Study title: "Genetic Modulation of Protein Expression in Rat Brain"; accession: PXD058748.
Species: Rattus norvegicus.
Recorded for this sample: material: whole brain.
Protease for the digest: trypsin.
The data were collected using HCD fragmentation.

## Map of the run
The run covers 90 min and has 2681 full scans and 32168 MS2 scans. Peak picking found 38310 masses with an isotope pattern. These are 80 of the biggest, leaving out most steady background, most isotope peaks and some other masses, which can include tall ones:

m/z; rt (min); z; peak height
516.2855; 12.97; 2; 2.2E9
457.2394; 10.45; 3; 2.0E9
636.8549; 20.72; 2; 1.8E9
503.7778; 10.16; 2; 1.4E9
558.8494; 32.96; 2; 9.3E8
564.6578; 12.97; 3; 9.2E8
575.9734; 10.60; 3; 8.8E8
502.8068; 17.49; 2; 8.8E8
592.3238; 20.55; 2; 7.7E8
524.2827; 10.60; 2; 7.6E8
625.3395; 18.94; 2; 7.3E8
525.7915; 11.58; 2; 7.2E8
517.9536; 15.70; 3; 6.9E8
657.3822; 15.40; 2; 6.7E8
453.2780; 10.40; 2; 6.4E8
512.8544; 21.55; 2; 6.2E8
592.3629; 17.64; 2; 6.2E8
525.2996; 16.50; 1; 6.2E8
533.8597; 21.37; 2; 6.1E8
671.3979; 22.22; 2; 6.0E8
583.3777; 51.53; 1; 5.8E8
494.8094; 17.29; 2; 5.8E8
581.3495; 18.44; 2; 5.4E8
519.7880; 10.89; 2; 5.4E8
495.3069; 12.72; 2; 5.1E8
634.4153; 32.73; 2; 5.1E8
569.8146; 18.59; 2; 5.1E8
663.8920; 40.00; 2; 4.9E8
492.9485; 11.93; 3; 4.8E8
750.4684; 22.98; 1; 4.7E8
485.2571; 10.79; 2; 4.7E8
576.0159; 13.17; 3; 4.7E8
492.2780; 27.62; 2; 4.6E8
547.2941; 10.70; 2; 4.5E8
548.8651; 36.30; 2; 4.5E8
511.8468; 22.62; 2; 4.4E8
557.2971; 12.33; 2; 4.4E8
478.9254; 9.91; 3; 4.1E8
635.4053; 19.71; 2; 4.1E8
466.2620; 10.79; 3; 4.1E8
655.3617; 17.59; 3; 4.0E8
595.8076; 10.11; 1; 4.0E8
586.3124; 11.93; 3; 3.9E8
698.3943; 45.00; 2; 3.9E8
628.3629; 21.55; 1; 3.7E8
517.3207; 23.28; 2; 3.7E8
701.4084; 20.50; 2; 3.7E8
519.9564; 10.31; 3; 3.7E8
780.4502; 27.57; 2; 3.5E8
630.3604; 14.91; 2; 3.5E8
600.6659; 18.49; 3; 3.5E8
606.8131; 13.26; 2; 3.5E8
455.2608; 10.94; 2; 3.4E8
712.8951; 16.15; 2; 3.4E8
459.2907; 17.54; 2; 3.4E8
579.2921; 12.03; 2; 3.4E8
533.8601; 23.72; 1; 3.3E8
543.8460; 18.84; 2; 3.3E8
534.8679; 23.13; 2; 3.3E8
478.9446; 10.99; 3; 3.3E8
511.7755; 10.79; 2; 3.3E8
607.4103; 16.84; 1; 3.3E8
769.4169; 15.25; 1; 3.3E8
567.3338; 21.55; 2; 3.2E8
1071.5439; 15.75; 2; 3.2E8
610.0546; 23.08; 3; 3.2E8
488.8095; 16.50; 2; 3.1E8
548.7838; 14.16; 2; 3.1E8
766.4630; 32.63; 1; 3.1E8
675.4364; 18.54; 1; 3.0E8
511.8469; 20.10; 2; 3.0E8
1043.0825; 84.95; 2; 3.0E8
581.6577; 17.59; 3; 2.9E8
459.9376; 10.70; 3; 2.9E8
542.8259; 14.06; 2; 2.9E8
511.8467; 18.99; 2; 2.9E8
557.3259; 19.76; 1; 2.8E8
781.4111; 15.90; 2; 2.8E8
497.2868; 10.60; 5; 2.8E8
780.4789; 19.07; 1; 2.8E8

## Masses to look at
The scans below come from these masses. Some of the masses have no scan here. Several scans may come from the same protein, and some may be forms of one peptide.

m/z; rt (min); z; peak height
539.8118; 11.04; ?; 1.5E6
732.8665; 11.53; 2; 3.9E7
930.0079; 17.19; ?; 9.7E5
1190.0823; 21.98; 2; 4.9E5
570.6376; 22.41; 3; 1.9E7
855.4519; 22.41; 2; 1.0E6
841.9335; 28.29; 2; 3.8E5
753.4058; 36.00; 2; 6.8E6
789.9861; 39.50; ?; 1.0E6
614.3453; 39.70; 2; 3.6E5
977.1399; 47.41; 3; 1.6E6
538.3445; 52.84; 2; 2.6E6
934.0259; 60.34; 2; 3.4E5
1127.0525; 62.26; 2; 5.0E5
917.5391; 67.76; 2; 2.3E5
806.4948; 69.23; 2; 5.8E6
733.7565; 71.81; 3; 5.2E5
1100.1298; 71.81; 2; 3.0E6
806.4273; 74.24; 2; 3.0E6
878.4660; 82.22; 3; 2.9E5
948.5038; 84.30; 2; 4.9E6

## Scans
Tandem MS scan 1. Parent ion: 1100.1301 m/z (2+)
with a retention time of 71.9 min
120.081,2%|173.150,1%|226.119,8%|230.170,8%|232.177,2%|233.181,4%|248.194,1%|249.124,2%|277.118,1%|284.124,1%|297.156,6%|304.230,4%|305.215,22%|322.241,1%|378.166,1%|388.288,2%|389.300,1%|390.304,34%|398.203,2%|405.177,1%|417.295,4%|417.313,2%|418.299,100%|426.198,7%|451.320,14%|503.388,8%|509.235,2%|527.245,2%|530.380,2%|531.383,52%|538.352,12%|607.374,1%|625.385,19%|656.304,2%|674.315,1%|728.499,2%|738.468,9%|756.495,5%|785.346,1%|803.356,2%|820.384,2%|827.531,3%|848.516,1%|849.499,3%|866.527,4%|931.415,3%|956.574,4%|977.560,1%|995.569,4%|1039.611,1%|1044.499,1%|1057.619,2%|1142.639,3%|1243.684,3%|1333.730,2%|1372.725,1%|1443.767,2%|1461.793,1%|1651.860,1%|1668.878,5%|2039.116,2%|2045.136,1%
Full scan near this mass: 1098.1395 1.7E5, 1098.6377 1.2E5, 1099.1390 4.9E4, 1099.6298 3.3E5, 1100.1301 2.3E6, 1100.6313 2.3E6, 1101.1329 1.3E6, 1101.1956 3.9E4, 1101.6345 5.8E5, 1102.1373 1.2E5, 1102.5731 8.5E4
Marked peaks:
451.320 y1 +K(+304.21)
538.352 y2 +S
625.385 y3 +S
738.468 y4 +L
866.527 y5 +Q
995.569 y6 +E
1142.639 y7 +F
1243.684 y8 +T
1372.725 y9 +E
1443.767 y10 +A
1668.878 y12 +PQ
418.299 b1 +(+304.21)-L
531.383 b2 +L
756.495 b4 +PQ
827.531 b5 +A
956.574 b6 +E
1057.619 b7 +T
1333.730 b9 +FE
1461.793 b10 +Q
607.374 y3-H2O
848.516 y5-H2O
849.499 y5-NH3
977.560 y6-H2O
1651.860 y12-NH3
1039.611 b7-H2O
390.304 a1
503.388 a2
728.499 a4
226.119 int PQ
249.124 int TF
277.118 int FE
297.156 int PQA
378.166 int ETF
405.177 int FEQ
426.198 int PQAE
527.245 int PQAET
674.315 int PQAETF
120.081 immonium F
305.215 intact tag
ID: (+304.21)-LLPQAETFEQLSSK(+304.21)
Confidence: very high, 99%
From: Microtubule-actin cross-linking factor 1 (Macf1, D3ZHV2)

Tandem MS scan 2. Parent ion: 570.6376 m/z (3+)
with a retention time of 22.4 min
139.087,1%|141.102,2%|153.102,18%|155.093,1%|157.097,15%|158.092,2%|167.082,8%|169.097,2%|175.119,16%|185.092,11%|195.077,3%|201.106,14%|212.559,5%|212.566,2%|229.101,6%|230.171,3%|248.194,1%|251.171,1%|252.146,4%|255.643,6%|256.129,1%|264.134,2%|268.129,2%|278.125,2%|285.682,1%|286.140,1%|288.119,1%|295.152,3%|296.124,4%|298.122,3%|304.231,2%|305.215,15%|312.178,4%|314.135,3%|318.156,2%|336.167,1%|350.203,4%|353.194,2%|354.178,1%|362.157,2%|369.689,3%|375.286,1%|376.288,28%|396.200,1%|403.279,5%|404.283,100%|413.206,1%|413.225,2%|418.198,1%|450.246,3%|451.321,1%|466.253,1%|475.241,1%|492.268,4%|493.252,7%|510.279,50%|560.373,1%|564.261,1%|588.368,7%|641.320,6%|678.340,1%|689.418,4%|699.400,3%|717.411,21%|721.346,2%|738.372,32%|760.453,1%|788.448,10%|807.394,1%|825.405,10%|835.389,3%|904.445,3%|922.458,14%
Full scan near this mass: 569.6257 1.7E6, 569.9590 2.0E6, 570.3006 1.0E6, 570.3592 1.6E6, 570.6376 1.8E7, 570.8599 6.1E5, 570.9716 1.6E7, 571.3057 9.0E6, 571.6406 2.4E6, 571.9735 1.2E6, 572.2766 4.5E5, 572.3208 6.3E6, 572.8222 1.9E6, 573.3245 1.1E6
Marked peaks:
175.119 y1 +R
312.178 y2 +H
413.225 y3 +T
510.279 y4 +P
255.643 y4 2+
641.320 y5 +M
738.372 y6 +P
369.689 y6 2+
825.405 y7 +S
413.206 y7 2+
922.458 y8 +P
404.283 b1 +(+304.21)-V
588.368 b3 +PS
717.411 b4 +E
788.448 b5 +A
158.092 y1-NH3
295.152 y2-NH3
396.200 y3-NH3
492.268 y4-H2O
493.252 y4-NH3
721.346 y6-NH3
807.394 y7-H2O
904.445 y8-H2O
699.400 b4-H2O
376.288 a1
560.373 a3
689.418 a4
760.453 a5
141.102 int AP-CO
157.097 int PS-CO
167.082 int PS-H2O
169.097 int AP
185.092 int PS
201.106 int PM-CO
229.101 int PM
256.129 int APS
288.119 int SEA
296.124 int PSE-H2O
314.135 int PSE
318.156 int PTH-H2O
336.167 int PTH
564.261 int PMPTH
305.215 intact tag
ID: (+304.21)-VPSEAPSPMPTHR
Confidence: very high, 99%
From: Sodium-dependent neutral amino acid transporter SLC6A17 (Slc6a17, P31662)

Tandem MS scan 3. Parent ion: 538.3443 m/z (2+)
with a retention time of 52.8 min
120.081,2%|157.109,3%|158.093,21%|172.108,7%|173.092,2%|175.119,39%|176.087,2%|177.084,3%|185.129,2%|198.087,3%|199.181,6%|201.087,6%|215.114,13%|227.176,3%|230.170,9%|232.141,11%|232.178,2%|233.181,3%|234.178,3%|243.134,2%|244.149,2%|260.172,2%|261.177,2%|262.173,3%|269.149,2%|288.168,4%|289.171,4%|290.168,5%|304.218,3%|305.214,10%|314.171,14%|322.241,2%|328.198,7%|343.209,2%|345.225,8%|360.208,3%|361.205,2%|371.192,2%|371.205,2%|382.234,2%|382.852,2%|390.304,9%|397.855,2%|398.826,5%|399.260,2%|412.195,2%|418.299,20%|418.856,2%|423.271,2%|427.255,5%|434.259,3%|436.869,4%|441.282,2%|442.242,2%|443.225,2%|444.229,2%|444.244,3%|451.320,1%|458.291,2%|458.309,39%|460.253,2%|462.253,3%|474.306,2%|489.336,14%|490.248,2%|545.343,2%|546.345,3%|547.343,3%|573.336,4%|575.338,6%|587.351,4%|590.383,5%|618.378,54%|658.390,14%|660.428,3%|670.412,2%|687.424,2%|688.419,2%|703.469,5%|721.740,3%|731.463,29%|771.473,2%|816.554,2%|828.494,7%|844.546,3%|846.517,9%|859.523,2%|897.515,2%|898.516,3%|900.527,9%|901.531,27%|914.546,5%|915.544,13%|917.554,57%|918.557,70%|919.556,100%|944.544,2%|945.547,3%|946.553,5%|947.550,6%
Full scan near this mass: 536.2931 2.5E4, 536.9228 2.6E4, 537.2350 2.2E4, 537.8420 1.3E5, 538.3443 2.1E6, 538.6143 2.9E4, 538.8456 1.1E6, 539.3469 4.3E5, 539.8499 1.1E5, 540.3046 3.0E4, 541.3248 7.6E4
Marked peaks:
175.119 y1 +R
232.141 y2 +G
345.225 y3 +I
458.309 y4 +L
587.351 y5 +E
658.390 y6 +A
418.299 b1 +(+304.21)-L
489.336 b2 +A
618.378 b3 +E
731.463 b4 +L
844.546 b5 +I
157.109 y1-H2O
158.093 y1-NH3
215.114 y2-NH3
328.198 y3-NH3
441.282 y4-NH3
390.304 a1
590.383 a3
703.469 a4
816.554 a5
314.171 int AEL
427.255 int AELI
305.214 intact tag
ID: (+304.21)-LAELIGR
Confidence: high, 95%
From: N-terminal EF-hand calcium-binding protein 2 (Necab2, F1LQY6)

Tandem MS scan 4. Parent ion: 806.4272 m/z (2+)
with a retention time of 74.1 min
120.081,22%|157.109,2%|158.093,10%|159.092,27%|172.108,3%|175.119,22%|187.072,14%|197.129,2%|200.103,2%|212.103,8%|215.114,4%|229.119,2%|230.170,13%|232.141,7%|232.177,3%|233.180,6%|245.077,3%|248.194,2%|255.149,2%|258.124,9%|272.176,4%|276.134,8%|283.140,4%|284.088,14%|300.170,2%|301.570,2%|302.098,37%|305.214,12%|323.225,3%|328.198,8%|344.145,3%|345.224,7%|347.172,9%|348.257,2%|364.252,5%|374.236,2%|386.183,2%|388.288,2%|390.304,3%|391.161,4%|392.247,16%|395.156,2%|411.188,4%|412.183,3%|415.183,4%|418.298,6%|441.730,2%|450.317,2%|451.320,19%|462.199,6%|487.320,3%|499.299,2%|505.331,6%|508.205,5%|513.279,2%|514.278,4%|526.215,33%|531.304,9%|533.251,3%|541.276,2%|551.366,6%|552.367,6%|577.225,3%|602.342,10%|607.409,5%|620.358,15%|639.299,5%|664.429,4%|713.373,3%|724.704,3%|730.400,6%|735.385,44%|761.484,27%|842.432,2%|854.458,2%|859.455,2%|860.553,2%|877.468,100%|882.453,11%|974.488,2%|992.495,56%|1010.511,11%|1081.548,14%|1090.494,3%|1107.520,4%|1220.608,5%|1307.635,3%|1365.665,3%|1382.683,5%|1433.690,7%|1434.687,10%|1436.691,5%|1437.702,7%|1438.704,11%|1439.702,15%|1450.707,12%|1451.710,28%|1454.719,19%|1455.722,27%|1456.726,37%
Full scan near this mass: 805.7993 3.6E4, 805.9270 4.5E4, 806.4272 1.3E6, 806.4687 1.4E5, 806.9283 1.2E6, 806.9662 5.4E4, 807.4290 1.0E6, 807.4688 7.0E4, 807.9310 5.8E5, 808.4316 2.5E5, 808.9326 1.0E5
Marked peaks:
175.119 y1 +R
232.141 y2 +G
345.224 y3 +L
531.304 y4 +W
602.342 y5 +A
730.400 y6 +Q
877.468 y7 +F
992.495 y8 +D
1107.520 y9 +D
1220.608 y10 +L
392.247 b1 +(+304.21)-S
505.331 b2 +L
620.358 b3 +D
735.385 b4 +D
882.453 b5 +F
1010.511 b6 +Q
1081.548 b7 +A
157.109 y1-H2O
158.093 y1-NH3
215.114 y2-NH3
328.198 y3-NH3
514.278 y4-NH3
713.373 y6-NH3
974.488 y8-H2O
1090.494 y9-NH3
487.320 b2-H2O
364.252 a1
854.458 a5
172.108 int QA-CO
200.103 int QA
229.119 int LD
258.124 int AW
272.176 int WL-CO
276.134 int FQ
300.170 int WL
344.145 int LDD
347.172 int FQA
386.183 int QAW
391.161 int DFQ
462.199 int DFQA
533.251 int FQAW
120.081 immonium F
159.092 immonium W
305.214 intact tag
ID: (+304.21)-SLDDFQAWLGR
Confidence: very high, 99%
From: Spectrin beta chain, non-erythrocytic 2 (Sptbn2, Q9QWN8)

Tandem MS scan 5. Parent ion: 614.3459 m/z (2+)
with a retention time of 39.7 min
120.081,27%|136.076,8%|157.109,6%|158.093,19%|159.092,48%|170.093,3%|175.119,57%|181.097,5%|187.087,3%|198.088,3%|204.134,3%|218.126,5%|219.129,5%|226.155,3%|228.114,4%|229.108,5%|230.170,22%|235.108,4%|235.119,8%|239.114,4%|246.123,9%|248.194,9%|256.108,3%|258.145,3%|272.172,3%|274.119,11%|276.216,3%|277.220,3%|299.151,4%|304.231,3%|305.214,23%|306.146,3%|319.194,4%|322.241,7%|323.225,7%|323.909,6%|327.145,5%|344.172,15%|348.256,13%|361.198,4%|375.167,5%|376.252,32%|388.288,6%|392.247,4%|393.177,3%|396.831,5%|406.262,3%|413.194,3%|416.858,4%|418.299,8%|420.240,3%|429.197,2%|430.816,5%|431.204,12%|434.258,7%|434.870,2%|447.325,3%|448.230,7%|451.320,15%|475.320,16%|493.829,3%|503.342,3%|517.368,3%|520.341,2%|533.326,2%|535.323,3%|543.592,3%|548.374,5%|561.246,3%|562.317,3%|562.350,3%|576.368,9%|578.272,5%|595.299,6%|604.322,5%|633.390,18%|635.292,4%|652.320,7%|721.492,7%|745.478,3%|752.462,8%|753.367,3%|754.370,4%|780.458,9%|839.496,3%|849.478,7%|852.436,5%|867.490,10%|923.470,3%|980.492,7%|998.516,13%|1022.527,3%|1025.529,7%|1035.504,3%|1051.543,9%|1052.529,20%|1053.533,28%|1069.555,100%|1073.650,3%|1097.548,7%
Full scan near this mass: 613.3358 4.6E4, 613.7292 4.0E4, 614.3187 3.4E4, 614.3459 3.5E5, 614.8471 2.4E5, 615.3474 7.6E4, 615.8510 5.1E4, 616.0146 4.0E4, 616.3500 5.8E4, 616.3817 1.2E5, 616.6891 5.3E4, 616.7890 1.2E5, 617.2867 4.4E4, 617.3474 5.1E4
Marked peaks:
175.119 y1 +R
361.198 y2 +W
448.230 y3 +S
595.299 y4 +F
652.320 y5 +G
753.367 y6 +T
852.436 y7 +V
376.252 b1 +(+304.21)-A
475.320 b2 +V
576.368 b3 +T
633.390 b4 +G
780.458 b5 +F
867.490 b6 +S
157.109 y1-H2O
158.093 y1-NH3
344.172 y2-NH3
431.204 y3-NH3
578.272 y4-NH3
635.292 y5-NH3
849.478 b6-H2O
348.256 a1
447.325 a2
548.374 a3
752.462 a5
839.496 a6
258.145 int VTG
306.146 int TGF
393.177 int TGFS
120.081 immonium F
159.092 immonium W
305.214 intact tag
ID: (+304.21)-AVTGFSWR
Confidence: very high, 99%
From: Dmx-like 2 (Dmxl2, F1M3W5)

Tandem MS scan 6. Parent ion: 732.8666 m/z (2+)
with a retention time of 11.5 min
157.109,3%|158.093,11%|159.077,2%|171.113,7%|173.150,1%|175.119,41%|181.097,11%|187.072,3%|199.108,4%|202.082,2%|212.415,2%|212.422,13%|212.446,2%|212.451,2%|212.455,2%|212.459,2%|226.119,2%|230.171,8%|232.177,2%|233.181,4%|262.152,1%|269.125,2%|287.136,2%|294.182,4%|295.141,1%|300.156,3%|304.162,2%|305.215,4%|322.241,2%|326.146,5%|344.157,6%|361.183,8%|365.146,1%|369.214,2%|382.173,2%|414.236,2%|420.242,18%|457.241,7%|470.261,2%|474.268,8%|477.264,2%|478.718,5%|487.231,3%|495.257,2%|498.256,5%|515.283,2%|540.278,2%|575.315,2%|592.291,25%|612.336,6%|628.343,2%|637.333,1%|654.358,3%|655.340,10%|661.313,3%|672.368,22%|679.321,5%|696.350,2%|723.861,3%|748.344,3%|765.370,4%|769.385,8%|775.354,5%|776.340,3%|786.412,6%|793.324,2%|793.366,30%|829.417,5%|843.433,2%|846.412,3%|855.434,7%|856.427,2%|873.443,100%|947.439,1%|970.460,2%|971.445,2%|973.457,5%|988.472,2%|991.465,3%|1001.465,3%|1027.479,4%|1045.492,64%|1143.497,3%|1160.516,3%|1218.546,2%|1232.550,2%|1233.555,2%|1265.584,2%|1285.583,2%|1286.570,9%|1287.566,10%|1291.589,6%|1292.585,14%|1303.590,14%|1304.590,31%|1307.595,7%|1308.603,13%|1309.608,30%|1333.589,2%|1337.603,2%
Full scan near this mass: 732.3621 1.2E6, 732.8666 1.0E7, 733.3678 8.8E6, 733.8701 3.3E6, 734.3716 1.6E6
Marked peaks:
175.119 y1 +R
304.162 y2 +E
361.183 y3 +G
474.268 y4 +L
575.315 y5 +T
672.368 y6 +P
786.412 y7 +N
873.443 y8 +S
988.472 y9 +D
1045.492 y10 +G
420.242 b1 +(+304.21)-D
477.264 b2 +G
592.291 b3 +D
679.321 b4 +S
793.366 b5 +N
991.465 b7 +PT
157.109 y1-H2O
158.093 y1-NH3
287.136 y2-NH3
344.157 y3-NH3
457.241 y4-NH3
654.358 y6-H2O
655.340 y6-NH3
769.385 y7-NH3
855.434 y8-H2O
970.460 y9-H2O
971.445 y9-NH3
1027.479 y10-H2O
661.313 b4-H2O
775.354 b5-H2O
776.340 b5-NH3
973.457 b7-H2O
765.370 a5
723.861 p-H2O 2+
159.077 int GE-CO
171.113 int LG
181.097 int PT-H2O
187.072 int GE
199.108 int PT
202.082 int SN
300.156 int LGE
369.214 int PTLG
498.256 int PTLGE
305.215 intact tag
ID: (+304.21)-DGDSNPTLGER
Confidence: very high, 99%
From: Huntingtin (Htt, P51111)

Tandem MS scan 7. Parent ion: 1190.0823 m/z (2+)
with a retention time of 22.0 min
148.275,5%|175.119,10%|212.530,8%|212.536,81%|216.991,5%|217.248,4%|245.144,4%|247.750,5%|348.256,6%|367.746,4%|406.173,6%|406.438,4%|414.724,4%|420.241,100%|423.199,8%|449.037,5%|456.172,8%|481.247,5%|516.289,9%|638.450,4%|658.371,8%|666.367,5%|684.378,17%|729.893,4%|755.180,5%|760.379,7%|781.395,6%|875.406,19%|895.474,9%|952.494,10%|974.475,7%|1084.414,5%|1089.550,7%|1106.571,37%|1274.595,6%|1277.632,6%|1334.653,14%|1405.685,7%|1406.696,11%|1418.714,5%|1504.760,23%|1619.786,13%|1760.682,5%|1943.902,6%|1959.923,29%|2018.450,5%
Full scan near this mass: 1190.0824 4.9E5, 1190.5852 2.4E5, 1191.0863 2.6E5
Marked peaks:
175.119 y1 +R
516.289 y5
684.378 y7 +PA
895.474 y9 +PN
952.494 y10 +G
1106.571 y12 +PG
1277.632 y14 +GN
1334.653 y15 +G
1405.685 y16 +A
1504.760 y17 +V
1619.786 y18 +D
1959.923 y21 +PQD
420.241 b1 +(+304.21)-D
760.379 b4 +PQD
875.406 b5 +D
974.475 b6 +V
781.395 y8-NH3
1089.550 y12-NH3
423.199 int PGGPN
456.172 int PQDD
ID: (+304.21)-DPQDDVAGGNPGGPNPAAQAAR
Confidence: very high, 99%
From: Nuclear receptor subfamily 2, group F, member 1 (Nr2f1, F2Z3S9)

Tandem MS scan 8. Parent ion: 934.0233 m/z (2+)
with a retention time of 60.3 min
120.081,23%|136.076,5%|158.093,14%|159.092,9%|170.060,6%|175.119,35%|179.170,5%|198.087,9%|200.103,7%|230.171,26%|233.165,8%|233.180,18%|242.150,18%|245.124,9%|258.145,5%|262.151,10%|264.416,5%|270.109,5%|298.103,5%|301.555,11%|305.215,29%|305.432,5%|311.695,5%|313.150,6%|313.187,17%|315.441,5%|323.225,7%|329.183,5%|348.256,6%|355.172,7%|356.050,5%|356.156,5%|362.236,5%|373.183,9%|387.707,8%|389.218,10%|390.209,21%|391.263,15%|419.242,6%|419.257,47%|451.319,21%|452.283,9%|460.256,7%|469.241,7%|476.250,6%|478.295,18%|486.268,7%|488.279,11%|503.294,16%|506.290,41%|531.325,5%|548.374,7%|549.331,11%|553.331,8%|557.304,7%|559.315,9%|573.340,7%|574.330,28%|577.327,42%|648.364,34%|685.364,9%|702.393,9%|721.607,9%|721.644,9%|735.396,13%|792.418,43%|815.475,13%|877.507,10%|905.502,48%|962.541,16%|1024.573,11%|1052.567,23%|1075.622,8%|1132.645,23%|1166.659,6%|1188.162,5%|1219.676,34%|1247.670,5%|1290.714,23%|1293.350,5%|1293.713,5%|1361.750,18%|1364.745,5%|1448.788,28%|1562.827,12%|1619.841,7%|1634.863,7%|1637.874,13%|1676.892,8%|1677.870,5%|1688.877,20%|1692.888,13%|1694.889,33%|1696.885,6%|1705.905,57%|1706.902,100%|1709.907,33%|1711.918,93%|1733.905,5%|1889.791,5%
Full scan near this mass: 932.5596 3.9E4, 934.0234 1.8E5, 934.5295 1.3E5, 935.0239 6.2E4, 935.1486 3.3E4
Marked peaks:
175.119 y1 +R
262.151 y2 +S
390.209 y3 +Q
503.294 y4 +I
574.330 y5 +A
702.393 y6 +Q
815.475 y7 +I
962.541 y8 +F
1075.622 y9 +L
1132.645 y10 +G
1219.676 y11 +S
1290.714 y12 +A
1361.750 y13 +A
1448.788 y14 +S
419.257 b1 +(+304.21)-N
506.290 b2 +S
577.327 b3 +A
648.364 b4 +A
735.396 b5 +S
792.418 b6 +G
905.502 b7 +L
1052.567 b8 +F
1293.713 b10 +IQ
1364.745 b11 +A
158.093 y1-NH3
245.124 y2-NH3
373.183 y3-NH3
486.268 y4-NH3
557.304 y5-NH3
685.364 y6-NH3
488.279 b2-H2O
559.315 b3-H2O
391.263 a1
478.295 a2
549.331 a3
877.507 a7
1024.573 a8
200.103 int QA
242.150 int IQ
258.145 int SGL
313.187 int IQA
329.183 int IQS
389.218 int FIQ
460.256 int FIQA
120.081 immonium F
305.215 intact tag
ID: (+304.21)-NSAASGLFIQAIQSR
Confidence: very high, 99%
From: Huntingtin (Htt, P51111)

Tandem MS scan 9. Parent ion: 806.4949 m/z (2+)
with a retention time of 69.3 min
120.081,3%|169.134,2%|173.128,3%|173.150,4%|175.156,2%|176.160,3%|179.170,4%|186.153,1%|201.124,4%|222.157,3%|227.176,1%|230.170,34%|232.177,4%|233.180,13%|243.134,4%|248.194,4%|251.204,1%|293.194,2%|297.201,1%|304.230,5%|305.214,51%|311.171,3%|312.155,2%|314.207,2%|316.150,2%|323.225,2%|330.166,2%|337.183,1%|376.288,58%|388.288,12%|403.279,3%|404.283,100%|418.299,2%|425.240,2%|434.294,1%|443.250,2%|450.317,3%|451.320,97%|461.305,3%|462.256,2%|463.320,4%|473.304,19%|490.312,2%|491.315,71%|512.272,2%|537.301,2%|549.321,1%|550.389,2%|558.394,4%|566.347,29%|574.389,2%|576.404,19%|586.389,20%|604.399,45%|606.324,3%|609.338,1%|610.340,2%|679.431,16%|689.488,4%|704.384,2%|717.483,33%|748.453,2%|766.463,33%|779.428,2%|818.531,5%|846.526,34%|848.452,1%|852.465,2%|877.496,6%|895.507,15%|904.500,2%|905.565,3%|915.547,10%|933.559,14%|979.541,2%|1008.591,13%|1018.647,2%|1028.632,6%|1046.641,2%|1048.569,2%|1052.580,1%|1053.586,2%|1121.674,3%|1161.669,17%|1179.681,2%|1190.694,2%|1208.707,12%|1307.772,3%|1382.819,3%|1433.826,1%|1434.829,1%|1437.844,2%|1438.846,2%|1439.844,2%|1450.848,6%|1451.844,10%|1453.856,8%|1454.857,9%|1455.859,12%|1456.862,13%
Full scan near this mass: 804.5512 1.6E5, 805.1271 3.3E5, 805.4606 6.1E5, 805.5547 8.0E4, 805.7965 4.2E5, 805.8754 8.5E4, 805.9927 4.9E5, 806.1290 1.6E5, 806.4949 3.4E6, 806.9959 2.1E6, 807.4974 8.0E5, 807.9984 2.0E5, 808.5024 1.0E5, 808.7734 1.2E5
Marked peaks:
451.320 y1 +K(+304.21)
566.347 y2 +D
679.431 y3 +L
766.463 y4 +S
895.507 y5 +E
1008.591 y6 +L
1121.674 y7 +I
1208.707 y8 +S
404.283 b1 +(+304.21)-V
491.315 b2 +S
604.399 b3 +I
717.483 b4 +L
846.526 b5 +E
933.559 b6 +S
1046.641 b7 +L
1161.669 b8 +D
434.294 y1-NH3
549.321 y2-NH3
748.453 y4-H2O
877.496 y5-H2O
1190.694 y8-H2O
473.304 b2-H2O
586.389 b3-H2O
915.547 b6-H2O
1028.632 b7-H2O
376.288 a1
463.320 a2
576.404 a3
689.488 a4
818.531 a5
905.565 a6
1018.647 a7
173.128 int SI-CO
201.124 int SI
227.176 int IL
243.134 int LE
312.155 int LES-H2O
314.207 int SIL
316.150 int SLD
330.166 int LES
443.250 int SILE
305.214 intact tag
ID: (+304.21)-VSILESLDK(+304.21)
Confidence: very high, 99%
From: cAMP-dependent protein kinase type I-alpha regulatory subunit (Prkar1a, P09456)

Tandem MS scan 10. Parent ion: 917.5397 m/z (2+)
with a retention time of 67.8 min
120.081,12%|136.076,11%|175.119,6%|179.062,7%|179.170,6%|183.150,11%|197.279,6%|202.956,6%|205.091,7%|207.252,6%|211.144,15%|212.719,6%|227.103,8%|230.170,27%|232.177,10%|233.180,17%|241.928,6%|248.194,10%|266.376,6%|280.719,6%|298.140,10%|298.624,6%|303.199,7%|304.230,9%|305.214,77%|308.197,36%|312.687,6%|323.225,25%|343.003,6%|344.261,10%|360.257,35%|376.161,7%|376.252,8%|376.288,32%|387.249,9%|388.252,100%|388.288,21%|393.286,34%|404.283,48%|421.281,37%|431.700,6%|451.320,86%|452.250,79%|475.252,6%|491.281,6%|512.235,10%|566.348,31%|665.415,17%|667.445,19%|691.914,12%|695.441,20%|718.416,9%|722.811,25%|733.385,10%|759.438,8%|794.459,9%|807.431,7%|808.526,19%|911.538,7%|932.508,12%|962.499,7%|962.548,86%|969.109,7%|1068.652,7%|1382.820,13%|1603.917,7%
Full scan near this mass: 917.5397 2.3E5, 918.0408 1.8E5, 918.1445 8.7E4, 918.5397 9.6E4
Marked peaks:
451.320 y1 +K(+304.21)
566.348 y2 +D
665.415 y3 +V
794.459 y4 +E
962.548 y6 +PA
1382.820 y10
691.914 y10 2+
452.250 b1 +(+304.21)-M(+15.99)
759.438 b4 +PPL
695.441 b4-CH4SO
808.526 b5-CH4SO
298.140 int PAE
308.197 int PPL
421.281 int PPLI
512.235 int PAEVD
305.214 intact tag
ID: (+304.21)-M(+15.99)PPLIPAEVDK(+304.21)
Confidence: very high, 99%
From: Microtubule-actin cross-linking factor 1 (Macf1, D3ZHV2)

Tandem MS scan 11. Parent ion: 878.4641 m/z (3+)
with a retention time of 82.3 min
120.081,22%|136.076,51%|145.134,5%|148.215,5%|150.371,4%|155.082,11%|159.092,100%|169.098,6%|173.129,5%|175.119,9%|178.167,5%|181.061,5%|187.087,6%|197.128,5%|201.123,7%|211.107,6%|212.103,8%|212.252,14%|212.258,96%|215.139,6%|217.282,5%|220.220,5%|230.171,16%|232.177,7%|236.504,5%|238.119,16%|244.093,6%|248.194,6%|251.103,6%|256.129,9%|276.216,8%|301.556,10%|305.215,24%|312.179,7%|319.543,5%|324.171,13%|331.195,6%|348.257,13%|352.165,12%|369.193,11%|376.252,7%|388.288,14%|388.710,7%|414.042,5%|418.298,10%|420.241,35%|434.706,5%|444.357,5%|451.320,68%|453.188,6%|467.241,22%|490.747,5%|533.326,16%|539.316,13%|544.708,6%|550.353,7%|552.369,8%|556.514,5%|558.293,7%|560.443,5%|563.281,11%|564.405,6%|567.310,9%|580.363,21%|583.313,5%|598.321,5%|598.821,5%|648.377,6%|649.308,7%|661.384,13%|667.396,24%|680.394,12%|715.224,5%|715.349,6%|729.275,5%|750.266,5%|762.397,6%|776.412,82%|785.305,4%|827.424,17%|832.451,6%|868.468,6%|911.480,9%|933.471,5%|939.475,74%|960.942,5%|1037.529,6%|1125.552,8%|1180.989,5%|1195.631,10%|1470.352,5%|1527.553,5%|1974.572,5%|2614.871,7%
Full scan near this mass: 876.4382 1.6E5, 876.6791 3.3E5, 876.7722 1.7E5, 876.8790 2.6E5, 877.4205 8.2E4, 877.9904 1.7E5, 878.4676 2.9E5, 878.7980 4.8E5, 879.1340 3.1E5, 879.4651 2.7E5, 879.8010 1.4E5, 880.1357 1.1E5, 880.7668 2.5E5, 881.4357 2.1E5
Marked peaks:
451.320 y1 +K(+304.21)
580.363 y2 +E
667.396 y3 +S
827.424 y4 +C(+57.02)
1195.631 y8
598.321 y8 2+
420.241 b1 +(+304.21)-D
533.326 b2 +I
661.384 b3 +Q
776.412 b4 +D
939.475 b5 +Y
1125.552 b6 +W
911.480 a5
155.082 int PG
173.129 int IS-CO
197.128 int TL-H2O
201.123 int IS
215.139 int TL
238.119 int PGT-H2O
244.093 int QD
256.129 int PGT
136.076 immonium Y
159.092 immonium W
305.215 intact tag
598.821 y8 2+ isotope
ID: (+304.21)-DIQDYWISLPGTLC(+57.02)SEK(+304.21)
Confidence: very high, 99%
From: Glypican-1 (Gpc1, P35053)

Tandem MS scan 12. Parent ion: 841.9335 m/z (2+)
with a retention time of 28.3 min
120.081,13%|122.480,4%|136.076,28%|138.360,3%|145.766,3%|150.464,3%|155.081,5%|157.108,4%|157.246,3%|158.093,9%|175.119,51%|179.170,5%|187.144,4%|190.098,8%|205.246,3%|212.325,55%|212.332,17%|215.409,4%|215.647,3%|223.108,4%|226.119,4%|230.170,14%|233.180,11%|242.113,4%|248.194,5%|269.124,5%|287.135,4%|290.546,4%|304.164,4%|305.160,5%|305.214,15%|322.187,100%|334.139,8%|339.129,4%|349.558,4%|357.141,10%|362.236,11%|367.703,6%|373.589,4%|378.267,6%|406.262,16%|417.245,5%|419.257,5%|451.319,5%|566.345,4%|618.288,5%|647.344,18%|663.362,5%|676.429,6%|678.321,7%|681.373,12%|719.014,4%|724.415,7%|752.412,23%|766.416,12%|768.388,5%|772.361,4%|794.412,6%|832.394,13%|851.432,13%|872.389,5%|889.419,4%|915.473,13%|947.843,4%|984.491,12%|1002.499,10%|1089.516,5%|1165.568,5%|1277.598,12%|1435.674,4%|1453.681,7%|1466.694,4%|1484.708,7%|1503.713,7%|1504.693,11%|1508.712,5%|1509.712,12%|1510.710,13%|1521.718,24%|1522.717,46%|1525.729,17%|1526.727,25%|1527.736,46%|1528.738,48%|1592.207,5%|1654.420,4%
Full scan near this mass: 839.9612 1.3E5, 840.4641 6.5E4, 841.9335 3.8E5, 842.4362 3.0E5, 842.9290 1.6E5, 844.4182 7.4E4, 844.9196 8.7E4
Marked peaks:
175.119 y1 +R
304.164 y2 +E
417.245 y3 +L
768.388 y6 +SYT
1089.516 y9 +SAY
1277.598 y11 +TS
406.262 b1 +(+304.21)-T
681.373 b4 +TSS
752.412 b5 +A
915.473 b6 +Y
1002.499 b7 +S
1165.568 b8 +Y
157.108 y1-H2O
158.093 y1-NH3
287.135 y2-NH3
663.362 b4-H2O
984.491 b7-H2O
378.267 a1
566.345 a3
724.415 a5
136.076 immonium Y
305.214 intact tag
ID: (+304.21)-TTSSAYSYTLER
Confidence: very high, 99%
From: Pyruvate dehydrogenase phosphatase regulatory subunit, mitochondrial (Pdpr, A0A8I5ZQQ3)

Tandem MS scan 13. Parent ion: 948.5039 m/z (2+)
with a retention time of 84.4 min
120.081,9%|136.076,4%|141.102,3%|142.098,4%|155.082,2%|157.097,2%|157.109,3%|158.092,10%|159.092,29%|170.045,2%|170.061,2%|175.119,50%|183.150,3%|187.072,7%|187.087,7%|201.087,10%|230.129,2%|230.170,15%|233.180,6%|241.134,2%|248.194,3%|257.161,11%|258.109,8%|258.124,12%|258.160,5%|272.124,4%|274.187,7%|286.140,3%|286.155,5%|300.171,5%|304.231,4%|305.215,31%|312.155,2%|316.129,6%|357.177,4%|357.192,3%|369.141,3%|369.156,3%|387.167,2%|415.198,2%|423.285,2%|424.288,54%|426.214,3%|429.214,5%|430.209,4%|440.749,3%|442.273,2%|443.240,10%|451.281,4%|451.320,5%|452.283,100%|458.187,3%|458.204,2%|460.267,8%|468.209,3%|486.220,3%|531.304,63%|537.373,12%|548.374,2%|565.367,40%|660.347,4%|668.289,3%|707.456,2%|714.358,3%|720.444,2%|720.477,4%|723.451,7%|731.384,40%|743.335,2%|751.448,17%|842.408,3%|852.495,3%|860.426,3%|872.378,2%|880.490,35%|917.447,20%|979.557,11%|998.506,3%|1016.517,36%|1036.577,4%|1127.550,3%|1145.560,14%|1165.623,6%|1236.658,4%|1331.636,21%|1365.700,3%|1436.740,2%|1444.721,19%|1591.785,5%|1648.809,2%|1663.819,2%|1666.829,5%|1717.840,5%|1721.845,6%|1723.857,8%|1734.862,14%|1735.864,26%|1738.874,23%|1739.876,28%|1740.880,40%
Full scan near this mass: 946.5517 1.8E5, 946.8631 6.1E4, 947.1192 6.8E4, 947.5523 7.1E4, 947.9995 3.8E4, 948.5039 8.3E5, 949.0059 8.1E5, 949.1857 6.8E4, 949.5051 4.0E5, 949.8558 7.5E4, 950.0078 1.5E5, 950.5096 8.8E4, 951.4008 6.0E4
Marked peaks:
175.119 y1 +R
274.187 y2 +V
460.267 y3 +W
531.304 y4 +A
660.347 y5 +E
731.384 y6 +A
860.426 y7 +E
917.447 y8 +G
1016.517 y9 +V
1145.560 y10 +E
1331.636 y11 +W
1444.721 y12 +L
452.283 b1 +(+304.21)-F
565.367 b2 +L
751.448 b3 +W
880.490 b4 +E
979.557 b5 +V
1036.577 b6 +G
1165.623 b7 +E
1236.658 b8 +A
1365.700 b9 +E
1436.740 b10 +A
157.109 y1-H2O
158.092 y1-NH3
257.161 y2-NH3
443.240 y3-NH3
714.358 y6-NH3
357.192 y6-H2O 2+
842.408 y7-H2O
998.506 y9-H2O
1127.550 y10-H2O
424.288 a1
537.373 a2
723.451 a3
852.495 a4
157.097 int VG
187.072 int GE
201.087 int EA
230.129 int AW-CO
258.109 int GEA
258.124 int AW
258.160 int WV-CO
272.124 int AEA
286.140 int EVG
286.155 int WV
300.171 int LW
316.129 int WE
357.177 int VGEA
369.156 int EAW-H2O
387.167 int EAW
415.198 int WEV
429.214 int LWE
458.204 int AEAW
120.081 immonium F
159.092 immonium W
305.215 intact tag
ID: (+304.21)-FLWEVGEAEAWVR
Confidence: very high, 99%
From: Spectrin beta chain, non-erythrocytic 2 (Sptbn2, Q9QWN8)

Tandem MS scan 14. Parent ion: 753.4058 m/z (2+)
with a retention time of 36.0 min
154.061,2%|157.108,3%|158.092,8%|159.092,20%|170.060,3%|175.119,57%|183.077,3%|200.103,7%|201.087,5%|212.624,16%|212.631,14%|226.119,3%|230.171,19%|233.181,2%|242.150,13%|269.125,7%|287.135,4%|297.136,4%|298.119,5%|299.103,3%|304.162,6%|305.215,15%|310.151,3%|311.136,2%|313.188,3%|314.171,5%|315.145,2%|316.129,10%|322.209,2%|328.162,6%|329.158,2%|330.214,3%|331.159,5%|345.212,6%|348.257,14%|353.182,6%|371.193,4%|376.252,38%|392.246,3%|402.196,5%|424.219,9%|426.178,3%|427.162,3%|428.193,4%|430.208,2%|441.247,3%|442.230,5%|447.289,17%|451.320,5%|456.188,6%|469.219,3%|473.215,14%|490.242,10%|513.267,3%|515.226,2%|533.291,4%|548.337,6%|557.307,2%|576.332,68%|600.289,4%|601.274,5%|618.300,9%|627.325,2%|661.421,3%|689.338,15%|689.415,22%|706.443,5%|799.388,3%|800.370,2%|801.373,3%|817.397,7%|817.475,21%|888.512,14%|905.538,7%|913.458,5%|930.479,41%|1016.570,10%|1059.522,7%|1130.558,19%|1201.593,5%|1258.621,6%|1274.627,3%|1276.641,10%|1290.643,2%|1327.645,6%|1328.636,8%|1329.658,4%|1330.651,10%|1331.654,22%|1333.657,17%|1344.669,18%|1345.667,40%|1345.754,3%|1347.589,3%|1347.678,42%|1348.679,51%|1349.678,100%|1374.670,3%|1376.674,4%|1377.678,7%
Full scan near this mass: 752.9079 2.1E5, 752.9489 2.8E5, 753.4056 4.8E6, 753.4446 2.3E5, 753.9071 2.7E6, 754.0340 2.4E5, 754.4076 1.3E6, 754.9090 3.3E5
Marked peaks:
175.119 y1 +R
304.162 y2 +E
490.242 y3 +W
618.300 y4 +Q
689.338 y5 +A
817.397 y6 +Q
930.479 y7 +L
1059.522 y8 +E
1130.558 y9 +A
376.252 b1 +(+304.21)-A
447.289 b2 +A
576.332 b3 +E
689.415 b4 +L
817.475 b5 +Q
888.512 b6 +A
1016.570 b7 +Q
157.108 y1-H2O
158.092 y1-NH3
287.135 y2-NH3
473.215 y3-NH3
600.289 y4-H2O
601.274 y4-NH3
799.388 y6-H2O
800.370 y6-NH3
913.458 y7-NH3
348.257 a1
548.337 a3
661.421 a4
183.077 int AE-H2O
200.103 int QA
201.087 int AE
242.150 int LQ
298.119 int WE-H2O
313.188 int LQA
314.171 int AEL
315.145 int QW
316.129 int WE
328.162 int QAQ
353.182 int ELQ-H2O
371.193 int ELQ
441.247 int LQAQ
442.230 int AELQ
515.226 int AQWE
159.092 immonium W
305.215 intact tag
ID: (+304.21)-AAELQAQWER
Confidence: very high, 99%
From: Spectrin beta chain, non-erythrocytic 2 (Sptbn2, Q9QWN8)

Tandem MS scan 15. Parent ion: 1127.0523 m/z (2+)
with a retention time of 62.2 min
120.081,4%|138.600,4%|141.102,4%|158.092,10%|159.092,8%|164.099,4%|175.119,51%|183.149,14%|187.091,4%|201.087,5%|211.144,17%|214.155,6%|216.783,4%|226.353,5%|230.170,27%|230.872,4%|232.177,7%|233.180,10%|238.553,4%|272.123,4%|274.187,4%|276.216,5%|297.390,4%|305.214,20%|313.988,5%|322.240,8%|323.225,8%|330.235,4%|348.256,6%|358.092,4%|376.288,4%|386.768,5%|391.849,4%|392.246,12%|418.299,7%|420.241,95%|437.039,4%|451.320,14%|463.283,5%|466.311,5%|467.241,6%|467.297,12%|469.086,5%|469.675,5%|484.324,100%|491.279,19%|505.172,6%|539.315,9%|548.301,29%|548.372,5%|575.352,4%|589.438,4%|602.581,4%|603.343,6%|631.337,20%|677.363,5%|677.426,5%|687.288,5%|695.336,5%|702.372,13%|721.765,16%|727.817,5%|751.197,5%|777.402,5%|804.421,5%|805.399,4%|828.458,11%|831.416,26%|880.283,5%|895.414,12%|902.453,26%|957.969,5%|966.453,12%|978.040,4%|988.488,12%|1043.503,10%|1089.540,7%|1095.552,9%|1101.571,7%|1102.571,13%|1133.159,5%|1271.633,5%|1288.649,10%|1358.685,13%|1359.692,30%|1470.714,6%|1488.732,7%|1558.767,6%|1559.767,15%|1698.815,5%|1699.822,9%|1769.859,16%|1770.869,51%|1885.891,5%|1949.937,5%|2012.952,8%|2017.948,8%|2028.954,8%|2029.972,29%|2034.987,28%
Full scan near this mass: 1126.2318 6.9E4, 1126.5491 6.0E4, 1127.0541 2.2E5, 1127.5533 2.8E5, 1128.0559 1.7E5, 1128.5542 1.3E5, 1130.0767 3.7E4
Marked peaks:
175.119 y1 +R
274.187 y2 +V
484.324 y4 +PL
828.458 y7 +SQE
988.488 y8 +C(+57.02)
1101.571 y9 +L
1358.685 y11 +AW
1558.767 y13 +AE
420.241 b1 +(+304.21)-D
491.279 b2 +A
548.301 b3 +G
695.336 b4 +M(+15.99)
895.414 b6 +AE
966.453 b7 +A
158.092 y1-NH3
466.311 y4-H2O
467.297 y4-NH3
1470.714 y12-NH3
1769.859 y16-CH4SO
631.337 b4-CH4SO
702.372 b5-CH4SO
831.416 b6-CH4SO
902.453 b7-CH4SO
392.246 a1
463.283 a2
272.123 int AEA
505.172 int C(+57.02)SQE
159.092 immonium W
305.214 intact tag
ID: (+304.21)-DAGM(+15.99)AEAWLC(+57.02)SQEPLVR
Confidence: very high, 99%
From: Spectrin beta chain, non-erythrocytic 2 (Sptbn2, Q9QWN8)

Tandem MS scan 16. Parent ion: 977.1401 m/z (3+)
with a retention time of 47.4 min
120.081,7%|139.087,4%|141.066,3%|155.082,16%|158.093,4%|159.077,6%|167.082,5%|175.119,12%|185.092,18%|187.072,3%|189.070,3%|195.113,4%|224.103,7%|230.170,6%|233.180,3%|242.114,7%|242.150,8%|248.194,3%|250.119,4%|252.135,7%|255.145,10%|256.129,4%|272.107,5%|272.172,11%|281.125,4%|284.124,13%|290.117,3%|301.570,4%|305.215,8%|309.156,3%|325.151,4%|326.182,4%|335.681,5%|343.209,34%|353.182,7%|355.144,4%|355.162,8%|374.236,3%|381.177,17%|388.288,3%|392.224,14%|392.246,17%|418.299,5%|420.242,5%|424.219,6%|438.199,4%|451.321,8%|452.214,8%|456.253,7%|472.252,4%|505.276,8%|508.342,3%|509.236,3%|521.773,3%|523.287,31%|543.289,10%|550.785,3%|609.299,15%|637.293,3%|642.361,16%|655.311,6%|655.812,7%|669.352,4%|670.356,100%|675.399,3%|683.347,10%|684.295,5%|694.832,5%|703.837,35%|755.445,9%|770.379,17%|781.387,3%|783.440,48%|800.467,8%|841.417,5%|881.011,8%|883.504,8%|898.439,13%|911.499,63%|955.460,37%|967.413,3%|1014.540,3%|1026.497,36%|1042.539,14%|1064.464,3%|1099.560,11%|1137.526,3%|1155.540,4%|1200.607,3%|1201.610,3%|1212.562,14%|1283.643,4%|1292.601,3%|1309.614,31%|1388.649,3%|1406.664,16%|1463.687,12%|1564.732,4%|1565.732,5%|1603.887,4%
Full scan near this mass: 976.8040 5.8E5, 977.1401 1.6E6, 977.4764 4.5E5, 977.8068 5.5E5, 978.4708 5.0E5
Marked peaks:
175.119 y1 +R
272.172 y2 +P
343.209 y3 +A
472.252 y4 +E
543.289 y5 +A
392.246 b1 +(+304.21)-S
523.287 b2 +M
670.356 b3 +F
783.440 b4 +L
911.499 b5 +Q
1042.539 b6 +M
1099.560 b7 +G
1200.607 b8 +T
158.093 y1-NH3
255.145 y2-NH3
326.182 y3-NH3
683.347 y7-CH4SO
770.379 y8-CH4SO
841.417 y9-CH4SO
898.439 y10-CH4SO
955.460 y11-CH4SO
1026.497 y12-CH4SO
1155.540 y13-CH4SO
1212.562 y14-CH4SO
1309.614 y15-CH4SO
1406.664 y16-CH4SO
1463.687 y17-CH4SO
1564.732 y18-CH4SO
505.276 b2-H2O
1283.643 b9-H2O
642.361 a3
755.445 a4
883.504 a5
1014.540 a6
252.135 int GPP
256.129 int TGP
272.107 int MGT-H2O
284.124 int PGE
290.117 int MGT
309.156 int GPPG
353.182 int TGPP
355.162 int PGEA
381.177 int PPGE
452.214 int PPGEA
509.236 int PPGEAG
120.081 immonium F
305.215 intact tag
1201.610 b8 isotope
1565.732 y18-CH4SO isotope
ID: (+304.21)-SMFLQMGTTTGPPGEAGGASGM(+15.99)AEAPR
Confidence: high, 90%
From: Neurabin-2 (Ppp1r9b, O35274)

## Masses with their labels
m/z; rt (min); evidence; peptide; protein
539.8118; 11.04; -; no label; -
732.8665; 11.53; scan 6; (+304.21)-DGDSNPTLGER; Htt
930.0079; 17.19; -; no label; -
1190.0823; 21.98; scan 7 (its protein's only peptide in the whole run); (+304.21)-DPQDDVAGGNPGGPNPAAQAAR; Nr2f1 (rests on one peptide)
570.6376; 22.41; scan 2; (+304.21)-VPSEAPSPMPTHR; Slc6a17
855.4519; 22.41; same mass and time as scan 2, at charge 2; (+304.21)-VPSEAPSPMPTHR; Slc6a17
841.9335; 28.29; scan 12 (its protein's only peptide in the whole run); (+304.21)-TTSSAYSYTLER; Pdpr (rests on one peptide)
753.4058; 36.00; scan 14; (+304.21)-AAELQAQWER; Sptbn2
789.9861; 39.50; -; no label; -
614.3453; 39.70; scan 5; (+304.21)-AVTGFSWR; Dmxl2
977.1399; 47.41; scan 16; (+304.21)-SMFLQMGTTTGPPGEAGGASGM(+15.99)AEAPR; Ppp1r9b
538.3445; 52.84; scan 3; (+304.21)-LAELIGR; Necab2
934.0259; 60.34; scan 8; (+304.21)-NSAASGLFIQAIQSR; Htt
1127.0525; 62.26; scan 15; (+304.21)-DAGM(+15.99)AEAWLC(+57.02)SQEPLVR; Sptbn2
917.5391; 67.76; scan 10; (+304.21)-M(+15.99)PPLIPAEVDK(+304.21); Macf1
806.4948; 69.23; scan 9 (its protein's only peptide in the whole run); (+304.21)-VSILESLDK(+304.21); Prkar1a (rests on one peptide)
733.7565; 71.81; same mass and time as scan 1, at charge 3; (+304.21)-LLPQAETFEQLSSK(+304.21); Macf1
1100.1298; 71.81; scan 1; (+304.21)-LLPQAETFEQLSSK(+304.21); Macf1
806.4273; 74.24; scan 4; (+304.21)-SLDDFQAWLGR; Sptbn2
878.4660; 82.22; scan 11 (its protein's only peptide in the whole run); (+304.21)-DIQDYWISLPGTLC(+57.02)SEK(+304.21); Gpc1 (rests on one peptide)
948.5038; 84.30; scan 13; (+304.21)-FLWEVGEAEAWVR; Sptbn2

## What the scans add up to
- Scans 1 and 10: 2 peptides of Microtubule-actin cross-linking factor 1 (Macf1, D3ZHV2). These scans cover residues 2152-2165 and 3958-3968 of its 5430 residues.
- Scans 4, 13, 14 and 15: 4 peptides of Spectrin beta chain, non-erythrocytic 2 (Sptbn2, Q9QWN8). These scans cover residues 646-658, 722-731, 1073-1083 and 2021-2037 of its 2388 residues.
- Scans 6 and 8: 2 peptides of Huntingtin (Htt, P51111). These scans cover residues 1687-1697 and 1916-1930 of its 3110 residues.